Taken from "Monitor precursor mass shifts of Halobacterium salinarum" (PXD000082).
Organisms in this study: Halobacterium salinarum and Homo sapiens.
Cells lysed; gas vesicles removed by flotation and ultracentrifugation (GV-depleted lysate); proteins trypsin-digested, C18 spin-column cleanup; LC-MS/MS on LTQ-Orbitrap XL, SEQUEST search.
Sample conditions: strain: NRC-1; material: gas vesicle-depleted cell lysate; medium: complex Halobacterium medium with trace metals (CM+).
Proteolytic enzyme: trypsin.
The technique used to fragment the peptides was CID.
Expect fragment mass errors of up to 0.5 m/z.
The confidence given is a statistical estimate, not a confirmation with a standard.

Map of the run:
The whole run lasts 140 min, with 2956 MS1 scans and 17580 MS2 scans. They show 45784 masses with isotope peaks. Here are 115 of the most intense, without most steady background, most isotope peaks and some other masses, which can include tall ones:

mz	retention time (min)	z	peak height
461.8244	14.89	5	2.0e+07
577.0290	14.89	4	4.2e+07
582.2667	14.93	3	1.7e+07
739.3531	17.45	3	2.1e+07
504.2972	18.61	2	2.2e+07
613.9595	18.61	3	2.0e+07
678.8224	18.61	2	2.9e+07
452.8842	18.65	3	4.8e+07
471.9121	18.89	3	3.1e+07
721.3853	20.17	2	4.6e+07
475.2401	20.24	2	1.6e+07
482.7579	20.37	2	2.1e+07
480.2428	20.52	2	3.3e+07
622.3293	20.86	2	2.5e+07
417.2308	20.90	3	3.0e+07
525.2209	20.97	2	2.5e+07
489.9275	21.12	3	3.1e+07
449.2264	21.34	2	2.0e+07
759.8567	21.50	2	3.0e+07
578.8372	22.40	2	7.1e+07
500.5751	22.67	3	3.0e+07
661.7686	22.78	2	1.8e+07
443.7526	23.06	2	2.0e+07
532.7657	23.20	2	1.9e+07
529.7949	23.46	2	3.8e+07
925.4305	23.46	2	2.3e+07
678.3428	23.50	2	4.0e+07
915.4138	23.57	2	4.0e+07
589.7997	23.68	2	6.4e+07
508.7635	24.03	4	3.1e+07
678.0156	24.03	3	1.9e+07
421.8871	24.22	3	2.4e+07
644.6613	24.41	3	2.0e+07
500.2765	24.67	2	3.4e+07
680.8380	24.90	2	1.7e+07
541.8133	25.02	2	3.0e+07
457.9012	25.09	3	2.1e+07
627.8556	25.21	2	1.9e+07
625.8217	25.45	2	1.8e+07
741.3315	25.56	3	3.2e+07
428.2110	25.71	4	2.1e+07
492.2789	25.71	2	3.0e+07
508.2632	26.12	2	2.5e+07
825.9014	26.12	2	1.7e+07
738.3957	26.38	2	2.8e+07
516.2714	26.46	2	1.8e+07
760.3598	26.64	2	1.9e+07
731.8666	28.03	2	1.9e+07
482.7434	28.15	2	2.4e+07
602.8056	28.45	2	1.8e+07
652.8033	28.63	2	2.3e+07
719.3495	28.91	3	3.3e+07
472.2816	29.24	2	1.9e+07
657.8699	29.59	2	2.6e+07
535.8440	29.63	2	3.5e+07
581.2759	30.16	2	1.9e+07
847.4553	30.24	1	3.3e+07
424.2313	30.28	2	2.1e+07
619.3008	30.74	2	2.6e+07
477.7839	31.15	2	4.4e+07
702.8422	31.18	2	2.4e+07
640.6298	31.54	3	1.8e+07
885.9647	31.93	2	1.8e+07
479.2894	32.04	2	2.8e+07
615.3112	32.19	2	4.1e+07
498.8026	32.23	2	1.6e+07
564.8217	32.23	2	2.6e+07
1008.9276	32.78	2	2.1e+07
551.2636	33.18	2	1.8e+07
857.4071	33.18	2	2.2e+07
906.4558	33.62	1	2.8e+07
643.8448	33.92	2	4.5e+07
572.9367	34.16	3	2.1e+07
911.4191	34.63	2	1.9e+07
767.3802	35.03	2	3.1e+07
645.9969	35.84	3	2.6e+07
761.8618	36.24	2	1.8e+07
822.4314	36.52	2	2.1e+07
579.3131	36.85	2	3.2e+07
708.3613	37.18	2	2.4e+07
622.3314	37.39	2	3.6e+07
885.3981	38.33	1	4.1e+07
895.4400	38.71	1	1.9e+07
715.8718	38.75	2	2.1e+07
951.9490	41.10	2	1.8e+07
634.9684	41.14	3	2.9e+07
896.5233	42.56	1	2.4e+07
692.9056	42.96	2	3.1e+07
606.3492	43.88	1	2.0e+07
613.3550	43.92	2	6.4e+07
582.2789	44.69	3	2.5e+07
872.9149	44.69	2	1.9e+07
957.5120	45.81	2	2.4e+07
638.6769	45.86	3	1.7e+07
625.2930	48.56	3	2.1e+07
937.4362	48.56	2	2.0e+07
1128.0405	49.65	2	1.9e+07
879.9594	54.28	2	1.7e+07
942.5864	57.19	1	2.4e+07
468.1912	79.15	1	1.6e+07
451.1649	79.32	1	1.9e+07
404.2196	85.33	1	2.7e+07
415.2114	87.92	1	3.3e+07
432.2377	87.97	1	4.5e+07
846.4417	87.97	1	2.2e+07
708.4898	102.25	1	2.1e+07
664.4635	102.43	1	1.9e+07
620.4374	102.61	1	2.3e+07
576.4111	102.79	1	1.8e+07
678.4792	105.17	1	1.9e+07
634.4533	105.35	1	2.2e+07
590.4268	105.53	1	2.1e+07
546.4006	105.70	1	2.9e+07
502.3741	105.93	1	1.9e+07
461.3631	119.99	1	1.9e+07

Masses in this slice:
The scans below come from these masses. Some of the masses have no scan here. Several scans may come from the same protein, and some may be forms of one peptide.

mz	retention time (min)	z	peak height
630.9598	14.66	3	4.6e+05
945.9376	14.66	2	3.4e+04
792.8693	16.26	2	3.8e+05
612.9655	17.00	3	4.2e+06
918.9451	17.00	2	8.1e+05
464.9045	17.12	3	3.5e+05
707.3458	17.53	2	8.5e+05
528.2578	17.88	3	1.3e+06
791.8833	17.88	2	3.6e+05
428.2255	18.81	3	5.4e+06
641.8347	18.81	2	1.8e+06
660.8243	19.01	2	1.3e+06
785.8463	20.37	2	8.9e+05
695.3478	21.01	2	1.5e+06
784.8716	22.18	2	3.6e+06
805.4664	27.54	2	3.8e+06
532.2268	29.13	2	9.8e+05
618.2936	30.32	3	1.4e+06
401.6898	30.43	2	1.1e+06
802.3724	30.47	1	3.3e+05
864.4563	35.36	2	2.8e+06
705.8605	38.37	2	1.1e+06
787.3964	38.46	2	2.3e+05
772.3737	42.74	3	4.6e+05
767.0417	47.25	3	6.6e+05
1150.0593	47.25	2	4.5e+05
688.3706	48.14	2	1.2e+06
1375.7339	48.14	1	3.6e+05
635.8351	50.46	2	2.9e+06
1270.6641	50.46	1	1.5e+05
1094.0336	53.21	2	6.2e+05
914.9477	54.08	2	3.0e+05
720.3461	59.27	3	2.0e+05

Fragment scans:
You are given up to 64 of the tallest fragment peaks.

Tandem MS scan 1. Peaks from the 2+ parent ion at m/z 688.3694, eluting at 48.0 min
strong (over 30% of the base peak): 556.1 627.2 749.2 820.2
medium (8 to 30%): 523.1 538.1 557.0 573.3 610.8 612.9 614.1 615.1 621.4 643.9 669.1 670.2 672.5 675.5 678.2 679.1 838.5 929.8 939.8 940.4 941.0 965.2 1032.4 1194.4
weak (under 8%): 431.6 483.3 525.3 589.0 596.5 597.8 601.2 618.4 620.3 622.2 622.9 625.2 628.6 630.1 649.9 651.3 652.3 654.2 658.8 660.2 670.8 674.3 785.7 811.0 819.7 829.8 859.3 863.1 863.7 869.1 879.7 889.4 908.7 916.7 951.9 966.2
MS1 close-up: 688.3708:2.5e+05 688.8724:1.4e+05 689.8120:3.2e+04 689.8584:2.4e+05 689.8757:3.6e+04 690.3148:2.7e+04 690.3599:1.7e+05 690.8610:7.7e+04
Interpretation: LTELVAPLEDIY (confidence 98%)
From: Alanine--tRNA ligase (alaS, Q9HN24)
Identified fragments: 538.1: b5-H2O, 556.1: b5, 557.0: b5 isotope, 627.2: b6, 679.1: prec-H2O++, 749.2: y6, 820.2: y7, 1032.4: y9, 1194.4: b11

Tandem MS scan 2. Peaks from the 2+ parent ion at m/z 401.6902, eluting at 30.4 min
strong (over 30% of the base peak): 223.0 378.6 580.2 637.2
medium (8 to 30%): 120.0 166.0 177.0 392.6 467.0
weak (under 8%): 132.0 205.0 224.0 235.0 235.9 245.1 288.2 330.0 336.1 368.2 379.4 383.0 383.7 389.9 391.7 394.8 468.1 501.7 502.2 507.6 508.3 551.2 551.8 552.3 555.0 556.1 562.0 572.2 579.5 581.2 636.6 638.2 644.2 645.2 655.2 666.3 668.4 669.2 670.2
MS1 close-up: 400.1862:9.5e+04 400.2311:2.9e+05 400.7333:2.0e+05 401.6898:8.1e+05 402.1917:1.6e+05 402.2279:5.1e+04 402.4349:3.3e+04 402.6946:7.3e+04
Interpretation: DDHVLGF (confidence 95%)
From: Bis-gamma-glutamylcystine reductase (merA, Q9HSN0)
Identified fragments: 120.0: immonium F, 166.0: y1, 205.0: y2-H2O, 223.0: y2, 336.1: y3, 392.6: prec-H2O++, 467.0: b4, 468.1: b4 isotope, 580.2: b5, 581.2: b5 isotope, 637.2: b6, 638.2: b6 isotope, 669.2: y6-H2O, 670.2: y6-H2O isotope

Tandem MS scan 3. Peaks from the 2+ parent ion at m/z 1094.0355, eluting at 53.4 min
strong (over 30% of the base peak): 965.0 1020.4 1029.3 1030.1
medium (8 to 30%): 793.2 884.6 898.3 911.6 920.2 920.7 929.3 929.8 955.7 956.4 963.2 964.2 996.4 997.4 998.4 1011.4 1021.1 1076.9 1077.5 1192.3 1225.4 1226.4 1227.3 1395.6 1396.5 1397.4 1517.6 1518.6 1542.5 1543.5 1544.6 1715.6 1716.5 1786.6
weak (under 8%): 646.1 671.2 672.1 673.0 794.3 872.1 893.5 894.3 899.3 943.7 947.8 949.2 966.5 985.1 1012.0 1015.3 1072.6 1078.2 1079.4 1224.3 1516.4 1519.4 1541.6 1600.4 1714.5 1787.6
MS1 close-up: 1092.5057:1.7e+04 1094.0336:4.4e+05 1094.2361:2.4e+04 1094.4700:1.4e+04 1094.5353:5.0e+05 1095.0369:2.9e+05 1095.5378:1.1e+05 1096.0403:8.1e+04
Interpretation: AYHPTTPEVLDGLFGDAAAEL (confidence 90%)
From: Bis-gamma-glutamylcystine reductase (merA, Q9HSN0)
Identified fragments: 671.2: b6, 793.2: y8, 963.2: y10, 964.2: b19++, 996.4: b9, 1541.6: b14

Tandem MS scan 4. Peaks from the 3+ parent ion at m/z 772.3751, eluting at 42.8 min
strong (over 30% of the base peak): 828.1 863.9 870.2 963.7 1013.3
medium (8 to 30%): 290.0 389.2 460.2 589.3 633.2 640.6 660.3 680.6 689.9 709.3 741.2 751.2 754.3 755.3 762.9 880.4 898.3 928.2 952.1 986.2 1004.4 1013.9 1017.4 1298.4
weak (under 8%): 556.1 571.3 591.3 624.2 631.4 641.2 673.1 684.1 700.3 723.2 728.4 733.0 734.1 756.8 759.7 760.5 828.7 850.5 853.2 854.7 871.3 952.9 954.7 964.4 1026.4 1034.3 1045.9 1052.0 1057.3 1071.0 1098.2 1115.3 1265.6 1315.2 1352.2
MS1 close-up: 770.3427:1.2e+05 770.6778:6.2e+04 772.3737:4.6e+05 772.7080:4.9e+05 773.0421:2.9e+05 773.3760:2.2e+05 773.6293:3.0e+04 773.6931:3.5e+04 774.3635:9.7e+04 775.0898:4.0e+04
Interpretation: LVDDIGADVPLDELVDM[Oxidation]QADR (confidence 80%); alternatively anything else (confidence 20%)
From: Alanine--tRNA ligase (alaS, Q9HN24), if the peptide is right
Identified fragments: 290.0: y2, 556.1: b5, 684.1: b7, 700.3: y12-H2O++, 709.3: y12++, 751.2: y6, 880.4: y16++ or b9-H2O, 898.3: b9, 928.2: y17-H2O++, 963.7: y8, 1004.4: b19-H2O++, 1013.3: b19++, 1052.0: y19++, 1071.0: b20++

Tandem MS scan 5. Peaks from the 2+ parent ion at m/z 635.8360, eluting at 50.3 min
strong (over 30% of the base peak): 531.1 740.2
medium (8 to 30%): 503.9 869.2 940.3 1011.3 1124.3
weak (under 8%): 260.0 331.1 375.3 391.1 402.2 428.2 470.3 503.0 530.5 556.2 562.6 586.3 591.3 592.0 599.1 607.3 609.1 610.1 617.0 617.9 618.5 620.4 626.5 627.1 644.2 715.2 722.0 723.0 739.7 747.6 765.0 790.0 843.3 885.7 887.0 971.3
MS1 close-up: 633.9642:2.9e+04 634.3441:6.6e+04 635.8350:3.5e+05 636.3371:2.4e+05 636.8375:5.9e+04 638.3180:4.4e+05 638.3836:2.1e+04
Interpretation: ADLQQAIEAALQ (confidence 99%)
From: Cystathionine alpha synthase (metB, Q9HQG7)
Identified fragments: 260.0: y2, 331.1: y3, 402.2: y4, 531.1: y5, 556.2: b5, 644.2: y6, 715.2: y7, 722.0: b7-H2O, 723.0: b7-NH3, 740.2: b7, 843.3: y8, 869.2: b8, 940.3: b9, 1011.3: b10, 1124.3: b11

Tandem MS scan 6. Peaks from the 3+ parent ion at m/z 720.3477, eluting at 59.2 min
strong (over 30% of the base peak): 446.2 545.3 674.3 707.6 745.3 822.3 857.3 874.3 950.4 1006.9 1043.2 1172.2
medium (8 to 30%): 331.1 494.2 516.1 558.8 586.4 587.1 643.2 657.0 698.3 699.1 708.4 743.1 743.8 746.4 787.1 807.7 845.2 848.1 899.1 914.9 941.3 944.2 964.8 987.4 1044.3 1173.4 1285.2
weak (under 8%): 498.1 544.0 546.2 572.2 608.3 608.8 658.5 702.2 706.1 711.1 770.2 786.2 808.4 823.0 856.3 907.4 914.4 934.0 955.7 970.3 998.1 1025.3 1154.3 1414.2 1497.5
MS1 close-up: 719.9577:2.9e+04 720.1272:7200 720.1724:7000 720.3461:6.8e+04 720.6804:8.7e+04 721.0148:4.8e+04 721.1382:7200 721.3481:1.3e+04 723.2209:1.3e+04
Interpretation: TPSYPAGIEETRLTPDPEW (confidence 80%); alternatively anything else (confidence 20%)
From: Bis-gamma-glutamylcystine reductase (merA, Q9HSN0), if the peptide is right
Identified fragments: 643.2: y5, 674.3: b7, 743.1: y12++, 807.7: y14++ or b15++, 857.3: y7

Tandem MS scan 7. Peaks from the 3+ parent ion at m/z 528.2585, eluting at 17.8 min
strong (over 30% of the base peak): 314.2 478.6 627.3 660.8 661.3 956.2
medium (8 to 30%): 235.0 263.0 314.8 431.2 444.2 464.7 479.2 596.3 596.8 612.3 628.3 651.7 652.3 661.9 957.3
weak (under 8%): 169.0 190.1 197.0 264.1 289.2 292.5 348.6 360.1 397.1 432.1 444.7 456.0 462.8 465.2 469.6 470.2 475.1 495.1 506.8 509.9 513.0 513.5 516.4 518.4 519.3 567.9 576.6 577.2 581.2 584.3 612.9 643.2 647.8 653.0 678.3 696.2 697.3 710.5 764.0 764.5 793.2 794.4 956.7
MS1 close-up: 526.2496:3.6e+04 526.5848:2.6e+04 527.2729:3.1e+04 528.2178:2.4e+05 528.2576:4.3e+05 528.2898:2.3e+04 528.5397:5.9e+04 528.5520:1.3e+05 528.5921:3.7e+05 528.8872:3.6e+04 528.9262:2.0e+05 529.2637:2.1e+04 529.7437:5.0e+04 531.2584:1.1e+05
Interpretation: AGHDSIDPYPVAANR (confidence 99%)
From: Alanine--tRNA ligase (alaS, Q9HN24)
Identified fragments: 235.0: b5++, 314.2: y6++, 360.1: y3, 397.1: b8++, 431.2: y4, 432.1: y4 isotope, 444.2: y8++, 478.6: b9++, 581.2: b6, 612.3: b12++, 627.3: y6, 628.3: y6 isotope, 647.8: b13++, 696.2: b7, 697.3: b7 isotope, 793.2: b8, 794.4: b8 isotope, 956.2: b9

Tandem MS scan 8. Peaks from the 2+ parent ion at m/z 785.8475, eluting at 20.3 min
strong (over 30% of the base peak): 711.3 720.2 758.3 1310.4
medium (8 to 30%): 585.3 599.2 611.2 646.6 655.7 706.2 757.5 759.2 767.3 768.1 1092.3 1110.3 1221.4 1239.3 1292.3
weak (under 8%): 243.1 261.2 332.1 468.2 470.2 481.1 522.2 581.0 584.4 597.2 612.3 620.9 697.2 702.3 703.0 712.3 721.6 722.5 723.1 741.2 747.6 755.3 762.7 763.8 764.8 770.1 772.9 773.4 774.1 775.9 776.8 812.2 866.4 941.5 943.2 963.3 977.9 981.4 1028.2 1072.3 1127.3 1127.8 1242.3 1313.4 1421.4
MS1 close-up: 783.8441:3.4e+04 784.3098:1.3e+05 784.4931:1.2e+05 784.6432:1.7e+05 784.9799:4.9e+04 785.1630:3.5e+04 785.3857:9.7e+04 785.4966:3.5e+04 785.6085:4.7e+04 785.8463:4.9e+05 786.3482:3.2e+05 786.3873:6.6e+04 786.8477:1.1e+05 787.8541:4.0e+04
Interpretation: EQAGIEHTDEEAEL (confidence 99%)
From: Alanine--tRNA ligase (alaS, Q9HN24)
Identified fragments: 243.1: y2-H2O, 332.1: y3, 481.1: b5-H2O, 611.2: b6-NH3, 612.3: b6-NH3 isotope, 655.7: b12++, 711.3: b13-H2O++, 720.2: b13++, 866.4: b8, 943.2: y8, 963.3: b9-H2O, 981.4: b9, 1072.3: y9, 1092.3: b10-H2O, 1110.3: b10, 1221.4: b11-H2O, 1239.3: b11, 1242.3: y11, 1292.3: b12-H2O, 1310.4: b12, 1313.4: y12, 1421.4: b13-H2O

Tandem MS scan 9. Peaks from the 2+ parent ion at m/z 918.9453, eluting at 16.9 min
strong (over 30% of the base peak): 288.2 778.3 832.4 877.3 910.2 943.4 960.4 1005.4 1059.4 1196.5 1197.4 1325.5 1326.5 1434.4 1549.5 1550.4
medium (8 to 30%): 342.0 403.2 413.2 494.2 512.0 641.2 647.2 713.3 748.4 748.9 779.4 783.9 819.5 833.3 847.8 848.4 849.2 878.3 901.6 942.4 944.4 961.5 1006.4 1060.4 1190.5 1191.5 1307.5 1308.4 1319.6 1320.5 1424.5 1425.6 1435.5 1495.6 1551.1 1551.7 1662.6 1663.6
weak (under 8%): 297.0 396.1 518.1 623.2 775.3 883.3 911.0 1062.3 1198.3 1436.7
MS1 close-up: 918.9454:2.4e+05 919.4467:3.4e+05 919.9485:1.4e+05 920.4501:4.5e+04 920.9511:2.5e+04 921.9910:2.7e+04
Interpretation: AAGAAAVEHVQGQEDDLR (confidence 99%)
From: Alanine--tRNA ligase (alaS, Q9HN24)
Identified fragments: 288.2: y2, 342.0: b5, 396.1: b6-NH3, 403.2: y3, 413.2: b6, 494.2: b7-H2O, 512.0: b7, 518.1: y4, 623.2: b8-H2O, 641.2: b8, 647.2: y5, 748.4: y13++, 775.3: y6, 778.3: b9, 779.4: b9 isotope, 783.9: y14++, 819.5: y15++, 832.4: y7, 833.3: y7 isotope, 847.8: y16++, 877.3: b10, 878.3: b10 isotope, 883.3: y17++, 910.2: prec-H2O++, 942.4: y8-H2O, 960.4: y8, 961.5: y8 isotope, 1005.4: b11, 1006.4: b11 isotope, 1059.4: y9, 1060.4: y9 isotope, 1062.3: b12, 1190.5: b13, 1191.5: b13 isotope, 1196.5: y10, 1197.4: y10 isotope, 1307.5: y11-H2O, 1308.4: y11-H2O isotope, 1319.6: b14, 1320.5: b14 isotope, 1325.5: y11, 1326.5: y11 isotope, 1424.5: y12, 1425.6: y12 isotope, 1434.4: b15, 1435.5: b15 isotope, 1495.6: y13, 1549.5: b16, 1550.4: b16 isotope, 1662.6: b17, 1663.6: b17 isotope

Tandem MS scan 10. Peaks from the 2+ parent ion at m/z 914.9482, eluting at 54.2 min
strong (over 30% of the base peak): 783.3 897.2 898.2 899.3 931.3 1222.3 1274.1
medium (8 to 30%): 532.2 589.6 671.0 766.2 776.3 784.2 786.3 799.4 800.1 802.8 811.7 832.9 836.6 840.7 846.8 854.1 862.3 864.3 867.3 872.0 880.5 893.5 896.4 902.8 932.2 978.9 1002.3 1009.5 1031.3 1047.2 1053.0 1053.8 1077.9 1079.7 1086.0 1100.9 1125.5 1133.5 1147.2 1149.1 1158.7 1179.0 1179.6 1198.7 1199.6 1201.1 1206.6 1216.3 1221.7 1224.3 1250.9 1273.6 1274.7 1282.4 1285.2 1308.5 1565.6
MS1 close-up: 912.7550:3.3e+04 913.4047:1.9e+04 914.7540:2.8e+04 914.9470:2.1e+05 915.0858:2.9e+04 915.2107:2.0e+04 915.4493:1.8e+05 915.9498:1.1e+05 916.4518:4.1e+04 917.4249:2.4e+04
Interpretation: LVDDIGADVPLDELVDM (confidence 75%); alternatively anything else (confidence 25%)
From: Alanine--tRNA ligase (alaS, Q9HN24), if the peptide is right
Identified fragments: 799.4: b8, 898.2: b9, 899.3: b9 isotope, 931.3: y8, 932.2: y8 isotope, 1216.3: y11, 1273.6: y12

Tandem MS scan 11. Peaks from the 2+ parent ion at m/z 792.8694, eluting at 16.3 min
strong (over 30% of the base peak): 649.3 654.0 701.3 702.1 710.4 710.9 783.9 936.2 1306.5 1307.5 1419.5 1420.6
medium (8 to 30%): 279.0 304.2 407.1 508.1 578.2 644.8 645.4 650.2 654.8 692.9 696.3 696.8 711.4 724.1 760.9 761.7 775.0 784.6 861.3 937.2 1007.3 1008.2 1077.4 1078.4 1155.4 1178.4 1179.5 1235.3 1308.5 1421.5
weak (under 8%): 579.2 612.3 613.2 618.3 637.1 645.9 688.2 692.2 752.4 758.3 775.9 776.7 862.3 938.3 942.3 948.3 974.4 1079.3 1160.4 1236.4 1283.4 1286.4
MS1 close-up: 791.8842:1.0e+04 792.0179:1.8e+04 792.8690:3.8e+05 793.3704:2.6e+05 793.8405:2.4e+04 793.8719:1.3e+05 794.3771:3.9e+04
Interpretation: AIHAGQAPDSETGALM[Oxidation] (confidence 99%)
From: Cystathionine alpha synthase (metB, Q9HQG7)
Identified fragments: 279.0: y2, 304.2: b3-H2O, 407.1: y4, 508.1: y5, 578.2: b6, 579.2: b6 isotope, 618.3: b13++, 637.1: y6, 649.3: b7, 650.2: b7 isotope, 654.0: b14++, 701.3: y14++ or b15-H2O++, 710.4: b15++, 724.1: y7, 783.9: prec-H2O++, 861.3: b9, 862.3: b9 isotope, 936.2: y9, 937.2: y9 isotope, 948.3: b10, 1007.3: y10, 1008.2: y10 isotope, 1077.4: b11, 1078.4: b11 isotope, 1160.4: b12-H2O, 1178.4: b12, 1179.5: b12 isotope, 1235.3: b13, 1236.4: b13 isotope, 1306.5: b14, 1307.5: b14 isotope, 1419.5: b15, 1420.6: b15 isotope

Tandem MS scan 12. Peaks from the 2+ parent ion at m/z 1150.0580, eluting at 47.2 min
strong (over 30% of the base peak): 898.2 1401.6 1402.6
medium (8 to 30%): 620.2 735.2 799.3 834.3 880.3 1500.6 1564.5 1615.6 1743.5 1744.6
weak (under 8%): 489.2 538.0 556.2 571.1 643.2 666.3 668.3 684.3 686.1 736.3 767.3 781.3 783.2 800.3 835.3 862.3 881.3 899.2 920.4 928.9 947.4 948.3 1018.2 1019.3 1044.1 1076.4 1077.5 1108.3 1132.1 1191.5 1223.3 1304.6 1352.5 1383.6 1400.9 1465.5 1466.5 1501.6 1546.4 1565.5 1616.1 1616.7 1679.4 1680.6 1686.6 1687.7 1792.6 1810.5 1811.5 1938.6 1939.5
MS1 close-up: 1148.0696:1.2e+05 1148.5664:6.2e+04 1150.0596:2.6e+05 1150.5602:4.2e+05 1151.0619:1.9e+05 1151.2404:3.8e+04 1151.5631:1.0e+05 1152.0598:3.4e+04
Interpretation: LVDDIGADVPLDELVDMQADR (confidence 99%)
From: Alanine--tRNA ligase (alaS, Q9HN24)
Identified fragments: 489.2: y4, 556.2: b5, 620.2: y5, 666.3: b7-H2O, 684.3: b7, 735.2: y6, 736.3: y6 isotope, 781.3: b8-H2O, 799.3: b8, 800.3: b8 isotope, 834.3: y7, 835.3: y7 isotope, 880.3: b9-H2O, 881.3: b9-H2O isotope, 898.2: b9, 899.2: b9 isotope, 928.9: y17++, 947.4: y8, 948.3: y8 isotope, 1044.1: y19++, 1076.4: y9, 1077.5: y9 isotope, 1191.5: y10, 1352.5: b13, 1383.6: y12-H2O, 1401.6: y12, 1402.6: y12 isotope, 1465.5: b14, 1466.5: b14 isotope, 1500.6: y13, 1501.6: y13 isotope, 1615.6: y14, 1686.6: y15, 1687.7: y15 isotope, 1743.5: y16, 1744.6: y16 isotope

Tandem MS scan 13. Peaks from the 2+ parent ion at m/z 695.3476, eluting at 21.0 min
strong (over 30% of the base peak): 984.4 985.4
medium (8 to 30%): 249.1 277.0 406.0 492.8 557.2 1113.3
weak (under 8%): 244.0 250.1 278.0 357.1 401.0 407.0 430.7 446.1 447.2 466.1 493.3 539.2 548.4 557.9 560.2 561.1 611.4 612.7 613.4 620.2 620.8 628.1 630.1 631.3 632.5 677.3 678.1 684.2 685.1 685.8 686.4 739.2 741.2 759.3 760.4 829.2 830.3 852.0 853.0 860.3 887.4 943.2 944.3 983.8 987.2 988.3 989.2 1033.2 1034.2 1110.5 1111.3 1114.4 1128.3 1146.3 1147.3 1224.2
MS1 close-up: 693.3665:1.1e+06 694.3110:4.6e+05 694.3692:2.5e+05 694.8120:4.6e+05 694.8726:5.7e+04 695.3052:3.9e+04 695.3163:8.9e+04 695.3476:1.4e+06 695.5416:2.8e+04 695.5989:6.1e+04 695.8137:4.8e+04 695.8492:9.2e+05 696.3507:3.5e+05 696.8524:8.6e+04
Interpretation: YLEPGAEGTDIPK (confidence 99%)
From: Diadenylate cyclase (dacZ, Q9HQ03)
Identified fragments: 244.0: y2, 249.1: a2, 277.0: b2, 357.1: y3, 406.0: b3, 407.0: b3 isotope, 492.8: y10++, 557.2: y11++, 630.1: y6, 631.3: b6, 686.4: prec-H2O++, 759.3: y7, 760.4: b7, 984.4: y10, 985.4: y10 isotope, 1033.2: b10, 1034.2: b10 isotope, 1113.3: y11, 1114.4: y11 isotope, 1146.3: b11, 1147.3: b11 isotope

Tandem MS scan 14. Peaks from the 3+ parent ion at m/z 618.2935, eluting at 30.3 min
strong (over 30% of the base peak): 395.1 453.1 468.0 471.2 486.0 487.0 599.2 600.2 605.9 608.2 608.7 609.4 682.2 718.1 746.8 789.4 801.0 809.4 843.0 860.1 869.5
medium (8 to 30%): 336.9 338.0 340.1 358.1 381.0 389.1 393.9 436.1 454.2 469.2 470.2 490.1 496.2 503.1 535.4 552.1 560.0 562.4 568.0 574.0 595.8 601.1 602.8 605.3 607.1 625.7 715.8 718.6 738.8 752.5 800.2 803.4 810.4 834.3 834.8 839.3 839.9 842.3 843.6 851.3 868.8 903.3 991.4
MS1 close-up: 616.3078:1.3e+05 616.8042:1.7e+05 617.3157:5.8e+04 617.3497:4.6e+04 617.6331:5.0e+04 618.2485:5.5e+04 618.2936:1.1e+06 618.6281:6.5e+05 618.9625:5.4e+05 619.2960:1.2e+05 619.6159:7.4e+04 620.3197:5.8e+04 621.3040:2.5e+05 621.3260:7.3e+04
Interpretation: HAGNLDIDEVADIEDAR (confidence 55%); alternatively anything else (confidence 45%)
From: Alanine--tRNA ligase (alaS, Q9HN24), if the peptide is right
Identified fragments: 490.1: y4, 608.2: b6, 625.7: b12++, 682.2: b13++, 718.1: y6, 746.8: b14++, 789.4: y7, 839.9: b16++

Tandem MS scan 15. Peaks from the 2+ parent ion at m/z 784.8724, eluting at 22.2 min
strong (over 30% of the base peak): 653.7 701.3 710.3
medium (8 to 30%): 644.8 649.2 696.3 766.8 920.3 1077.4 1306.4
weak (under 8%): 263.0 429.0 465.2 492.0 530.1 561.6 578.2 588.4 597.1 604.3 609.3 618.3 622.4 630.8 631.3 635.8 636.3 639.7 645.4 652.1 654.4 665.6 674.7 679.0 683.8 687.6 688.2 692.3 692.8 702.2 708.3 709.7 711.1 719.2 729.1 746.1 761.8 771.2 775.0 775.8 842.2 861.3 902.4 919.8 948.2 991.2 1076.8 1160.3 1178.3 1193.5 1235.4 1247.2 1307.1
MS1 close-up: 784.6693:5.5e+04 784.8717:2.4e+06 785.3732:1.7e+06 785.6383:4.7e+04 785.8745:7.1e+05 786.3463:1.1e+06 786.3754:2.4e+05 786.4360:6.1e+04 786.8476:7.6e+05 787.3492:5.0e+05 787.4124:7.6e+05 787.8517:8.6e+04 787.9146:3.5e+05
Relative to scan 11, the neutral mass is about 15.99 Da lighter. Shared peaks include that scan's b9, b11, b12, b13, b13++, b14, b14++ and b15++. Shifted by that mass: scan 11's y2 to 263.0, y5 to 492.0, y9 to 920.3, y10 to 991.2.
Interpretation: AIHAGQAPDSETGALM (confidence 99%)
From: Cystathionine alpha synthase (metB, Q9HQG7)
Identified fragments: 263.0: y2, 492.0: y5, 578.2: b6, 618.3: b13++, 644.8: b14-H2O++, 649.2: b7, 653.7: b14++, 701.3: b15-H2O++, 710.3: b15++, 775.8: prec-H2O++, 861.3: b9, 920.3: y9, 991.2: y10, 1077.4: b11, 1178.3: b12, 1235.4: b13, 1306.4: b14

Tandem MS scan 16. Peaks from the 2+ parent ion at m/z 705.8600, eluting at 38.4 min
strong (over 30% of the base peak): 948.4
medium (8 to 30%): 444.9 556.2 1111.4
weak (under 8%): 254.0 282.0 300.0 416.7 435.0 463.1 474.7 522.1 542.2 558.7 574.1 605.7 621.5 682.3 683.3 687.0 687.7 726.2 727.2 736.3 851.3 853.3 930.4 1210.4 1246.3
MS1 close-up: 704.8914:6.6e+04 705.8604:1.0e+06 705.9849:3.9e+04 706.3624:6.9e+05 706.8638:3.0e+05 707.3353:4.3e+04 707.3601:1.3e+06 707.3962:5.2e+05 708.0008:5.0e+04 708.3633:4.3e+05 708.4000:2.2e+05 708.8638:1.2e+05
Interpretation: EAVYPDTIDFLK (confidence 99%)
From: Alanine--tRNA ligase (alaS, Q9HN24)
Identified fragments: 282.0: b3-H2O, 300.0: b3, 435.0: a4, 444.9: b4-H2O, 463.1: b4, 474.7: y8++, 522.1: y4, 556.2: y9++, 948.4: y8, 1111.4: y9, 1210.4: y10

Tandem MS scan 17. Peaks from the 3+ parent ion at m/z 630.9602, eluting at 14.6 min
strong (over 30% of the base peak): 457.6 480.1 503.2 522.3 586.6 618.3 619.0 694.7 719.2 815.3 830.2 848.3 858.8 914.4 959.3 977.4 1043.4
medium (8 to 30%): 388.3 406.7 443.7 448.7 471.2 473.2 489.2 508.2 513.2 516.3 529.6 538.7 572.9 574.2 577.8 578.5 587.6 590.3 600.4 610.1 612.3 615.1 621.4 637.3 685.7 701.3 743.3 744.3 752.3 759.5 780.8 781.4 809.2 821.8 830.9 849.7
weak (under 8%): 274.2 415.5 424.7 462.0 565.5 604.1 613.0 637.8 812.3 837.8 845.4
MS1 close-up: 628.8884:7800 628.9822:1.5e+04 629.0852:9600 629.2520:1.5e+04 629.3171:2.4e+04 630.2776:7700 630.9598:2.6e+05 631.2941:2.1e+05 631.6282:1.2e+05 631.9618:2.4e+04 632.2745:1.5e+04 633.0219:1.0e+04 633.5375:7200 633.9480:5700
Interpretation: TEVREEAVEETDDGGVR (confidence 99%)
From: Bis-gamma-glutamylcystine reductase (merA, Q9HSN0)
Identified fragments: 274.2: y2, 388.3: y4, 424.7: y8++, 448.7: b8-H2O++, 457.6: b8++, 489.2: y9++, 503.2: y5, 513.2: b9-H2O++, 522.3: b9++, 538.7: y10++, 574.2: y11++, 577.8: b10-H2O++, 586.6: b10++, 618.3: y6, 637.3: b11++, 694.7: b12++, 719.2: y7, 743.3: b13-H2O++, 744.3: b6, 752.3: b13++, 780.8: b14++, 781.4: y14++, 809.2: b15++, 815.3: b7, 830.9: y15++, 848.3: y8, 858.8: b16++, 914.4: b8, 977.4: y9, 1043.4: b9

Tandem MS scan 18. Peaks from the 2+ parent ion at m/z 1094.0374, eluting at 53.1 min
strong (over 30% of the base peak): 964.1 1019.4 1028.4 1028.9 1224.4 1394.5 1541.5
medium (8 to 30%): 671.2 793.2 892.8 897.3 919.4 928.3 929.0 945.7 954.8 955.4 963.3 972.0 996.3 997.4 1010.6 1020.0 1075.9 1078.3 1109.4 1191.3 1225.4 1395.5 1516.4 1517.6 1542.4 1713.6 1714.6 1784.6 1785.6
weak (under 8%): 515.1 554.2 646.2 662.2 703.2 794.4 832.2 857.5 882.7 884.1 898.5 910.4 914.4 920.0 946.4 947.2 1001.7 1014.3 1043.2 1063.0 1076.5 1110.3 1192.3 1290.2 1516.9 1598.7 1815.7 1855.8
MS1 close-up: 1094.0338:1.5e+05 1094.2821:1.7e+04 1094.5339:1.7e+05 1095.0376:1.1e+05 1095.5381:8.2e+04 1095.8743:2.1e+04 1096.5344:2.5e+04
The same precursor as scan 3 and at about the same time. The peaks in common include that scan's b6, b9, b14, b19++, y8 and y10.
Interpretation: AYHPTTPEVLDGLFGDAAAEL (confidence 99%)
From: Bis-gamma-glutamylcystine reductase (merA, Q9HSN0)
Identified fragments: 646.2: y7, 671.2: b6, 793.2: y8, 892.8: b17++, 897.3: b8, 898.5: b8 isotope, 928.3: b18++, 963.3: y10, 964.1: b19++, 996.3: b9, 997.4: b9 isotope, 1019.4: b20-H2O++, 1028.4: b20++, 1078.3: y11, 1109.4: b10, 1110.3: b10 isotope, 1191.3: y12, 1192.3: y12 isotope, 1224.4: b11, 1225.4: b11 isotope, 1394.5: b13, 1395.5: b13 isotope, 1541.5: b14, 1542.4: b14 isotope, 1598.7: b15, 1713.6: b16, 1714.6: b16 isotope, 1784.6: b17, 1785.6: b17 isotope, 1815.7: y18, 1855.8: b18

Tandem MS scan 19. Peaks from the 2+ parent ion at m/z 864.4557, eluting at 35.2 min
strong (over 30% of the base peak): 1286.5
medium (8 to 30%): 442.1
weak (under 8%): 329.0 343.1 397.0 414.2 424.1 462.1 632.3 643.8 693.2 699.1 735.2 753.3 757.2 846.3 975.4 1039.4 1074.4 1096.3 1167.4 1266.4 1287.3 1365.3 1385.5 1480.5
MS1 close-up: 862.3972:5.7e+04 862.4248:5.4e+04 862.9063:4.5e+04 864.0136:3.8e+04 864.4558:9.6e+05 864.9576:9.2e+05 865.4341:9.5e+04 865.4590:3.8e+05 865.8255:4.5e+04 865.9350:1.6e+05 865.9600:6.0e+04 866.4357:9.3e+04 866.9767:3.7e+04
Interpretation: LTGAVPDVDLDAVVDTK (confidence 99%)
From: Bis-gamma-glutamylcystine reductase (merA, Q9HSN0)
Identified fragments: 343.1: b4, 414.2: a5, 424.1: b5-H2O, 442.1: b5, 462.1: y4, 632.3: y6, 643.8: y12++, 693.2: y13++, 735.2: b8-H2O, 753.3: b8, 757.2: y15++, 975.4: y9, 1167.4: b12, 1286.5: y12, 1287.3: y12 isotope, 1385.5: y13, 1480.5: b15

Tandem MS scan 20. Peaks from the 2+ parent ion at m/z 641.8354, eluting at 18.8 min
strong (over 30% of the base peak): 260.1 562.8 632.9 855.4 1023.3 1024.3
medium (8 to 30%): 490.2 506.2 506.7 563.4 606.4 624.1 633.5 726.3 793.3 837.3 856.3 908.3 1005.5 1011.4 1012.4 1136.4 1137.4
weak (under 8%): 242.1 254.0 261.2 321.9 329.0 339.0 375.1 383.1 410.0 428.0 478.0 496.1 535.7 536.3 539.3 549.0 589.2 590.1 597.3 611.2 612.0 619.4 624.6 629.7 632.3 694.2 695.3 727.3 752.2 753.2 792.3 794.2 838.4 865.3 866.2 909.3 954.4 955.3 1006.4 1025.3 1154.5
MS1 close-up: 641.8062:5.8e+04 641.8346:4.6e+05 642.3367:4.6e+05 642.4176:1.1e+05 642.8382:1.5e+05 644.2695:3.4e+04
Interpretation: ASIGVEHVDDLK (confidence 99%)
From: Cystathionine alpha synthase (metB, Q9HQG7)
Identified fragments: 242.1: y2-H2O, 254.0: b3-H2O, 260.1: y2, 329.0: b4, 375.1: y3, 410.0: b5-H2O, 490.2: y4, 506.2: y9++, 539.3: b6-H2O, 562.8: y10++, 589.2: y5, 590.1: y5 isotope, 606.4: y11++, 632.9: prec-H2O++, 633.5: prec-NH3++, 694.2: b7, 695.3: b7 isotope, 726.3: y6, 727.3: y6 isotope, 793.3: b8, 794.2: b8 isotope, 837.3: y7-H2O, 855.4: y7, 856.3: y7 isotope, 908.3: b9, 909.3: b9 isotope, 954.4: y8, 955.3: y8 isotope, 1005.5: b10-H2O, 1006.4: b10-H2O isotope, 1011.4: y9, 1012.4: y9 isotope, 1023.3: b10, 1024.3: b10 isotope, 1136.4: b11, 1137.4: b11 isotope

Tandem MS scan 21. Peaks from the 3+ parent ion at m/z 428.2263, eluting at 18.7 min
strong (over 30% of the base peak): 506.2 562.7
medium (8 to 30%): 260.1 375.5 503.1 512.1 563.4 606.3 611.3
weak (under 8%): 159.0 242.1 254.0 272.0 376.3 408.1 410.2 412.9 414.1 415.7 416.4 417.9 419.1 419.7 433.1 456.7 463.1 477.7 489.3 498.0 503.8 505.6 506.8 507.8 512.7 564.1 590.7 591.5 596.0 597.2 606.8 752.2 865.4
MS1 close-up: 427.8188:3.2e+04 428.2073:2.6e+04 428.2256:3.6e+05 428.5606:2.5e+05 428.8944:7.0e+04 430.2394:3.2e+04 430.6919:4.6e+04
The same neutral mass as scan 20, in a different charge state and at about the same time. Recurring here: scan 20's y2, y9++, y10++ and y11++.
Interpretation: ASIGVEHVDDLK (confidence 99%)
From: Cystathionine alpha synthase (metB, Q9HQG7)
Identified fragments: 159.0: b2, 254.0: b3-H2O, 260.1: y2, 375.5: y10+++, 419.1: y7-H2O++, 477.7: y8++, 503.1: b10-H2O++, 506.2: y9++, 512.1: b10++, 562.7: y10++, 597.2: y11-H2O++, 606.3: y11++

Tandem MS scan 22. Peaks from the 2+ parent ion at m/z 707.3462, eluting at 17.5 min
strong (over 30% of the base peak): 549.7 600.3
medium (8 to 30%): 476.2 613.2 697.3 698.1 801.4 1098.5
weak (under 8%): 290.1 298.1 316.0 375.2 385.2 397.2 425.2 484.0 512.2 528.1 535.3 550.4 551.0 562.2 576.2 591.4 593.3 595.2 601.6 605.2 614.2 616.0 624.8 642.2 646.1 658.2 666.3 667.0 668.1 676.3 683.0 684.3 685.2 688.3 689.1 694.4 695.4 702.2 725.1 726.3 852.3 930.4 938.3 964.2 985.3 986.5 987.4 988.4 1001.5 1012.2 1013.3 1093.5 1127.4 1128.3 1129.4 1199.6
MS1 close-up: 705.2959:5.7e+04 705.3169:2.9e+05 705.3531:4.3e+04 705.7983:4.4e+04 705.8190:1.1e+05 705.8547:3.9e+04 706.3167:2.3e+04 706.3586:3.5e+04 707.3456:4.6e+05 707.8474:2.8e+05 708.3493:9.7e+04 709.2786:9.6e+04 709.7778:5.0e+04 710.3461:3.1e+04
Interpretation: DVTPAEVPETAER (confidence 99%)
From: Alanine--tRNA ligase (alaS, Q9HN24)
Identified fragments: 298.1: b3-H2O, 316.0: b3, 476.2: y4, 549.7: y10++, 591.4: y11-H2O++, 595.2: b6-H2O, 600.3: y11++, 605.2: y5, 613.2: b6, 694.4: b7-H2O, 695.4: b7-H2O isotope, 698.1: prec-H2O++, 702.2: y6, 801.4: y7, 930.4: y8, 1001.5: y9, 1098.5: y10

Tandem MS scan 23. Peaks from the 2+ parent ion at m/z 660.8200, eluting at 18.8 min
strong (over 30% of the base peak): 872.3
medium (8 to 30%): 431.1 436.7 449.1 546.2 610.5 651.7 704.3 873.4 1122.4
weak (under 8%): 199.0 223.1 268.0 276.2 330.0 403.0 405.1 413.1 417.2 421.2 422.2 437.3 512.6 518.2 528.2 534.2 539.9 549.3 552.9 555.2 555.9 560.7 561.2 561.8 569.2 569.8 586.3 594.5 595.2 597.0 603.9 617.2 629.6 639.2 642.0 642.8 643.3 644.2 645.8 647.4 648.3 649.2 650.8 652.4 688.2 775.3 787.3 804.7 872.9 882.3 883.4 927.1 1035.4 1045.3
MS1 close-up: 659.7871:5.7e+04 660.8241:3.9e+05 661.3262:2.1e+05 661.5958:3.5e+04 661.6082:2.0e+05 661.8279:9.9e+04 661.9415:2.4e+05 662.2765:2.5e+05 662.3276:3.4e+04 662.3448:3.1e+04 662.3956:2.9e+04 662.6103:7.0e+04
Interpretation: TPSYPAGIEETR (confidence 90%)
From: Bis-gamma-glutamylcystine reductase (merA, Q9HSN0)
Identified fragments: 199.0: b2, 268.0: b3-H2O, 276.2: y2, 405.1: y3, 421.2: a4, 431.1: b4-H2O, 436.7: y8++, 449.1: b4, 528.2: b5-H2O, 534.2: y4, 546.2: b5, 610.5: y11++, 617.2: b6, 647.4: y5, 651.7: prec-H2O++, 704.3: y6, 775.3: y7, 787.3: b8, 872.3: y8, 1035.4: y9, 1045.3: b10, 1122.4: y10

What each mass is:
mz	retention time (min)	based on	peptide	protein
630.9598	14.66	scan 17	TEVREEAVEETDDGGVR	merA
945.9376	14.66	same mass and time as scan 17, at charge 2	TEVREEAVEETDDGGVR	merA
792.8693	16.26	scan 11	AIHAGQAPDSETGALM[Oxidation]	metB
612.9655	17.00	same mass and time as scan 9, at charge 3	AAGAAAVEHVQGQEDDLR	alaS
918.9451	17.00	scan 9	AAGAAAVEHVQGQEDDLR	alaS
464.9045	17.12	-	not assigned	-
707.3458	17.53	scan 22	DVTPAEVPETAER	alaS
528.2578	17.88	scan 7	AGHDSIDPYPVAANR	alaS
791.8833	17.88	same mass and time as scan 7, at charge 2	AGHDSIDPYPVAANR	alaS
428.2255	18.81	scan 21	ASIGVEHVDDLK	metB
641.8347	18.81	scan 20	ASIGVEHVDDLK	metB
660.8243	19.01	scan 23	TPSYPAGIEETR	merA
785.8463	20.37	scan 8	EQAGIEHTDEEAEL	alaS
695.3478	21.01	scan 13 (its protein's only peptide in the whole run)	YLEPGAEGTDIPK	dacZ (rests on one peptide)
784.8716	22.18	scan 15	AIHAGQAPDSETGALM	metB
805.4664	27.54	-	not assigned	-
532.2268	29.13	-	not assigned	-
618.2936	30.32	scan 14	HAGNLDIDEVADIEDAR (uncertain)	alaS, if the peptide is right
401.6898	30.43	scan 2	DDHVLGF	merA
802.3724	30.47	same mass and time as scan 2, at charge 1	DDHVLGF	merA
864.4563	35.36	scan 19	LTGAVPDVDLDAVVDTK	merA
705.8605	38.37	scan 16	EAVYPDTIDFLK	alaS
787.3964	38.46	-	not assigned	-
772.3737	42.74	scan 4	LVDDIGADVPLDELVDM[Oxidation]QADR (uncertain)	alaS, if the peptide is right
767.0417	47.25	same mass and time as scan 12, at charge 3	LVDDIGADVPLDELVDMQADR	alaS
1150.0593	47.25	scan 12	LVDDIGADVPLDELVDMQADR	alaS
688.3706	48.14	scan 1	LTELVAPLEDIY	alaS
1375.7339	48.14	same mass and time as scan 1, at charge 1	LTELVAPLEDIY	alaS
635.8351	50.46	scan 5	ADLQQAIEAALQ	metB
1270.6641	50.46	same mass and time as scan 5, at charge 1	ADLQQAIEAALQ	metB
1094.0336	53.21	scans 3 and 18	AYHPTTPEVLDGLFGDAAAEL	merA
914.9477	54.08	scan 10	LVDDIGADVPLDELVDM (uncertain)	alaS, if the peptide is right
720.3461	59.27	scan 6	TPSYPAGIEETRLTPDPEW (uncertain)	merA, if the peptide is right

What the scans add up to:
- Scans 1, 7, 8, 9, 12, 16 and 22: 7 peptides of Alanine--tRNA ligase (alaS, Q9HN24). These scans cover residues 76-90, 271-296, 333-344, 382-402, 754-771 and 778-790 of its 929 residues. Scans 4, 10 and 14 may belong here too.
- Scans 2, 3, 17, 18, 19 and 23: 5 peptides of Bis-gamma-glutamylcystine reductase (merA, Q9HSN0). These scans cover residues 72-95, 235-251, 272-283 and 445-465 of its 465 residues. Scan 6 may belong here too.
- Scans 5, 11, 15, 20 and 21: 3 peptides of Cystathionine alpha synthase (metB, Q9HQG7). These scans cover residues 18-33 and 370-393 of its 393 residues.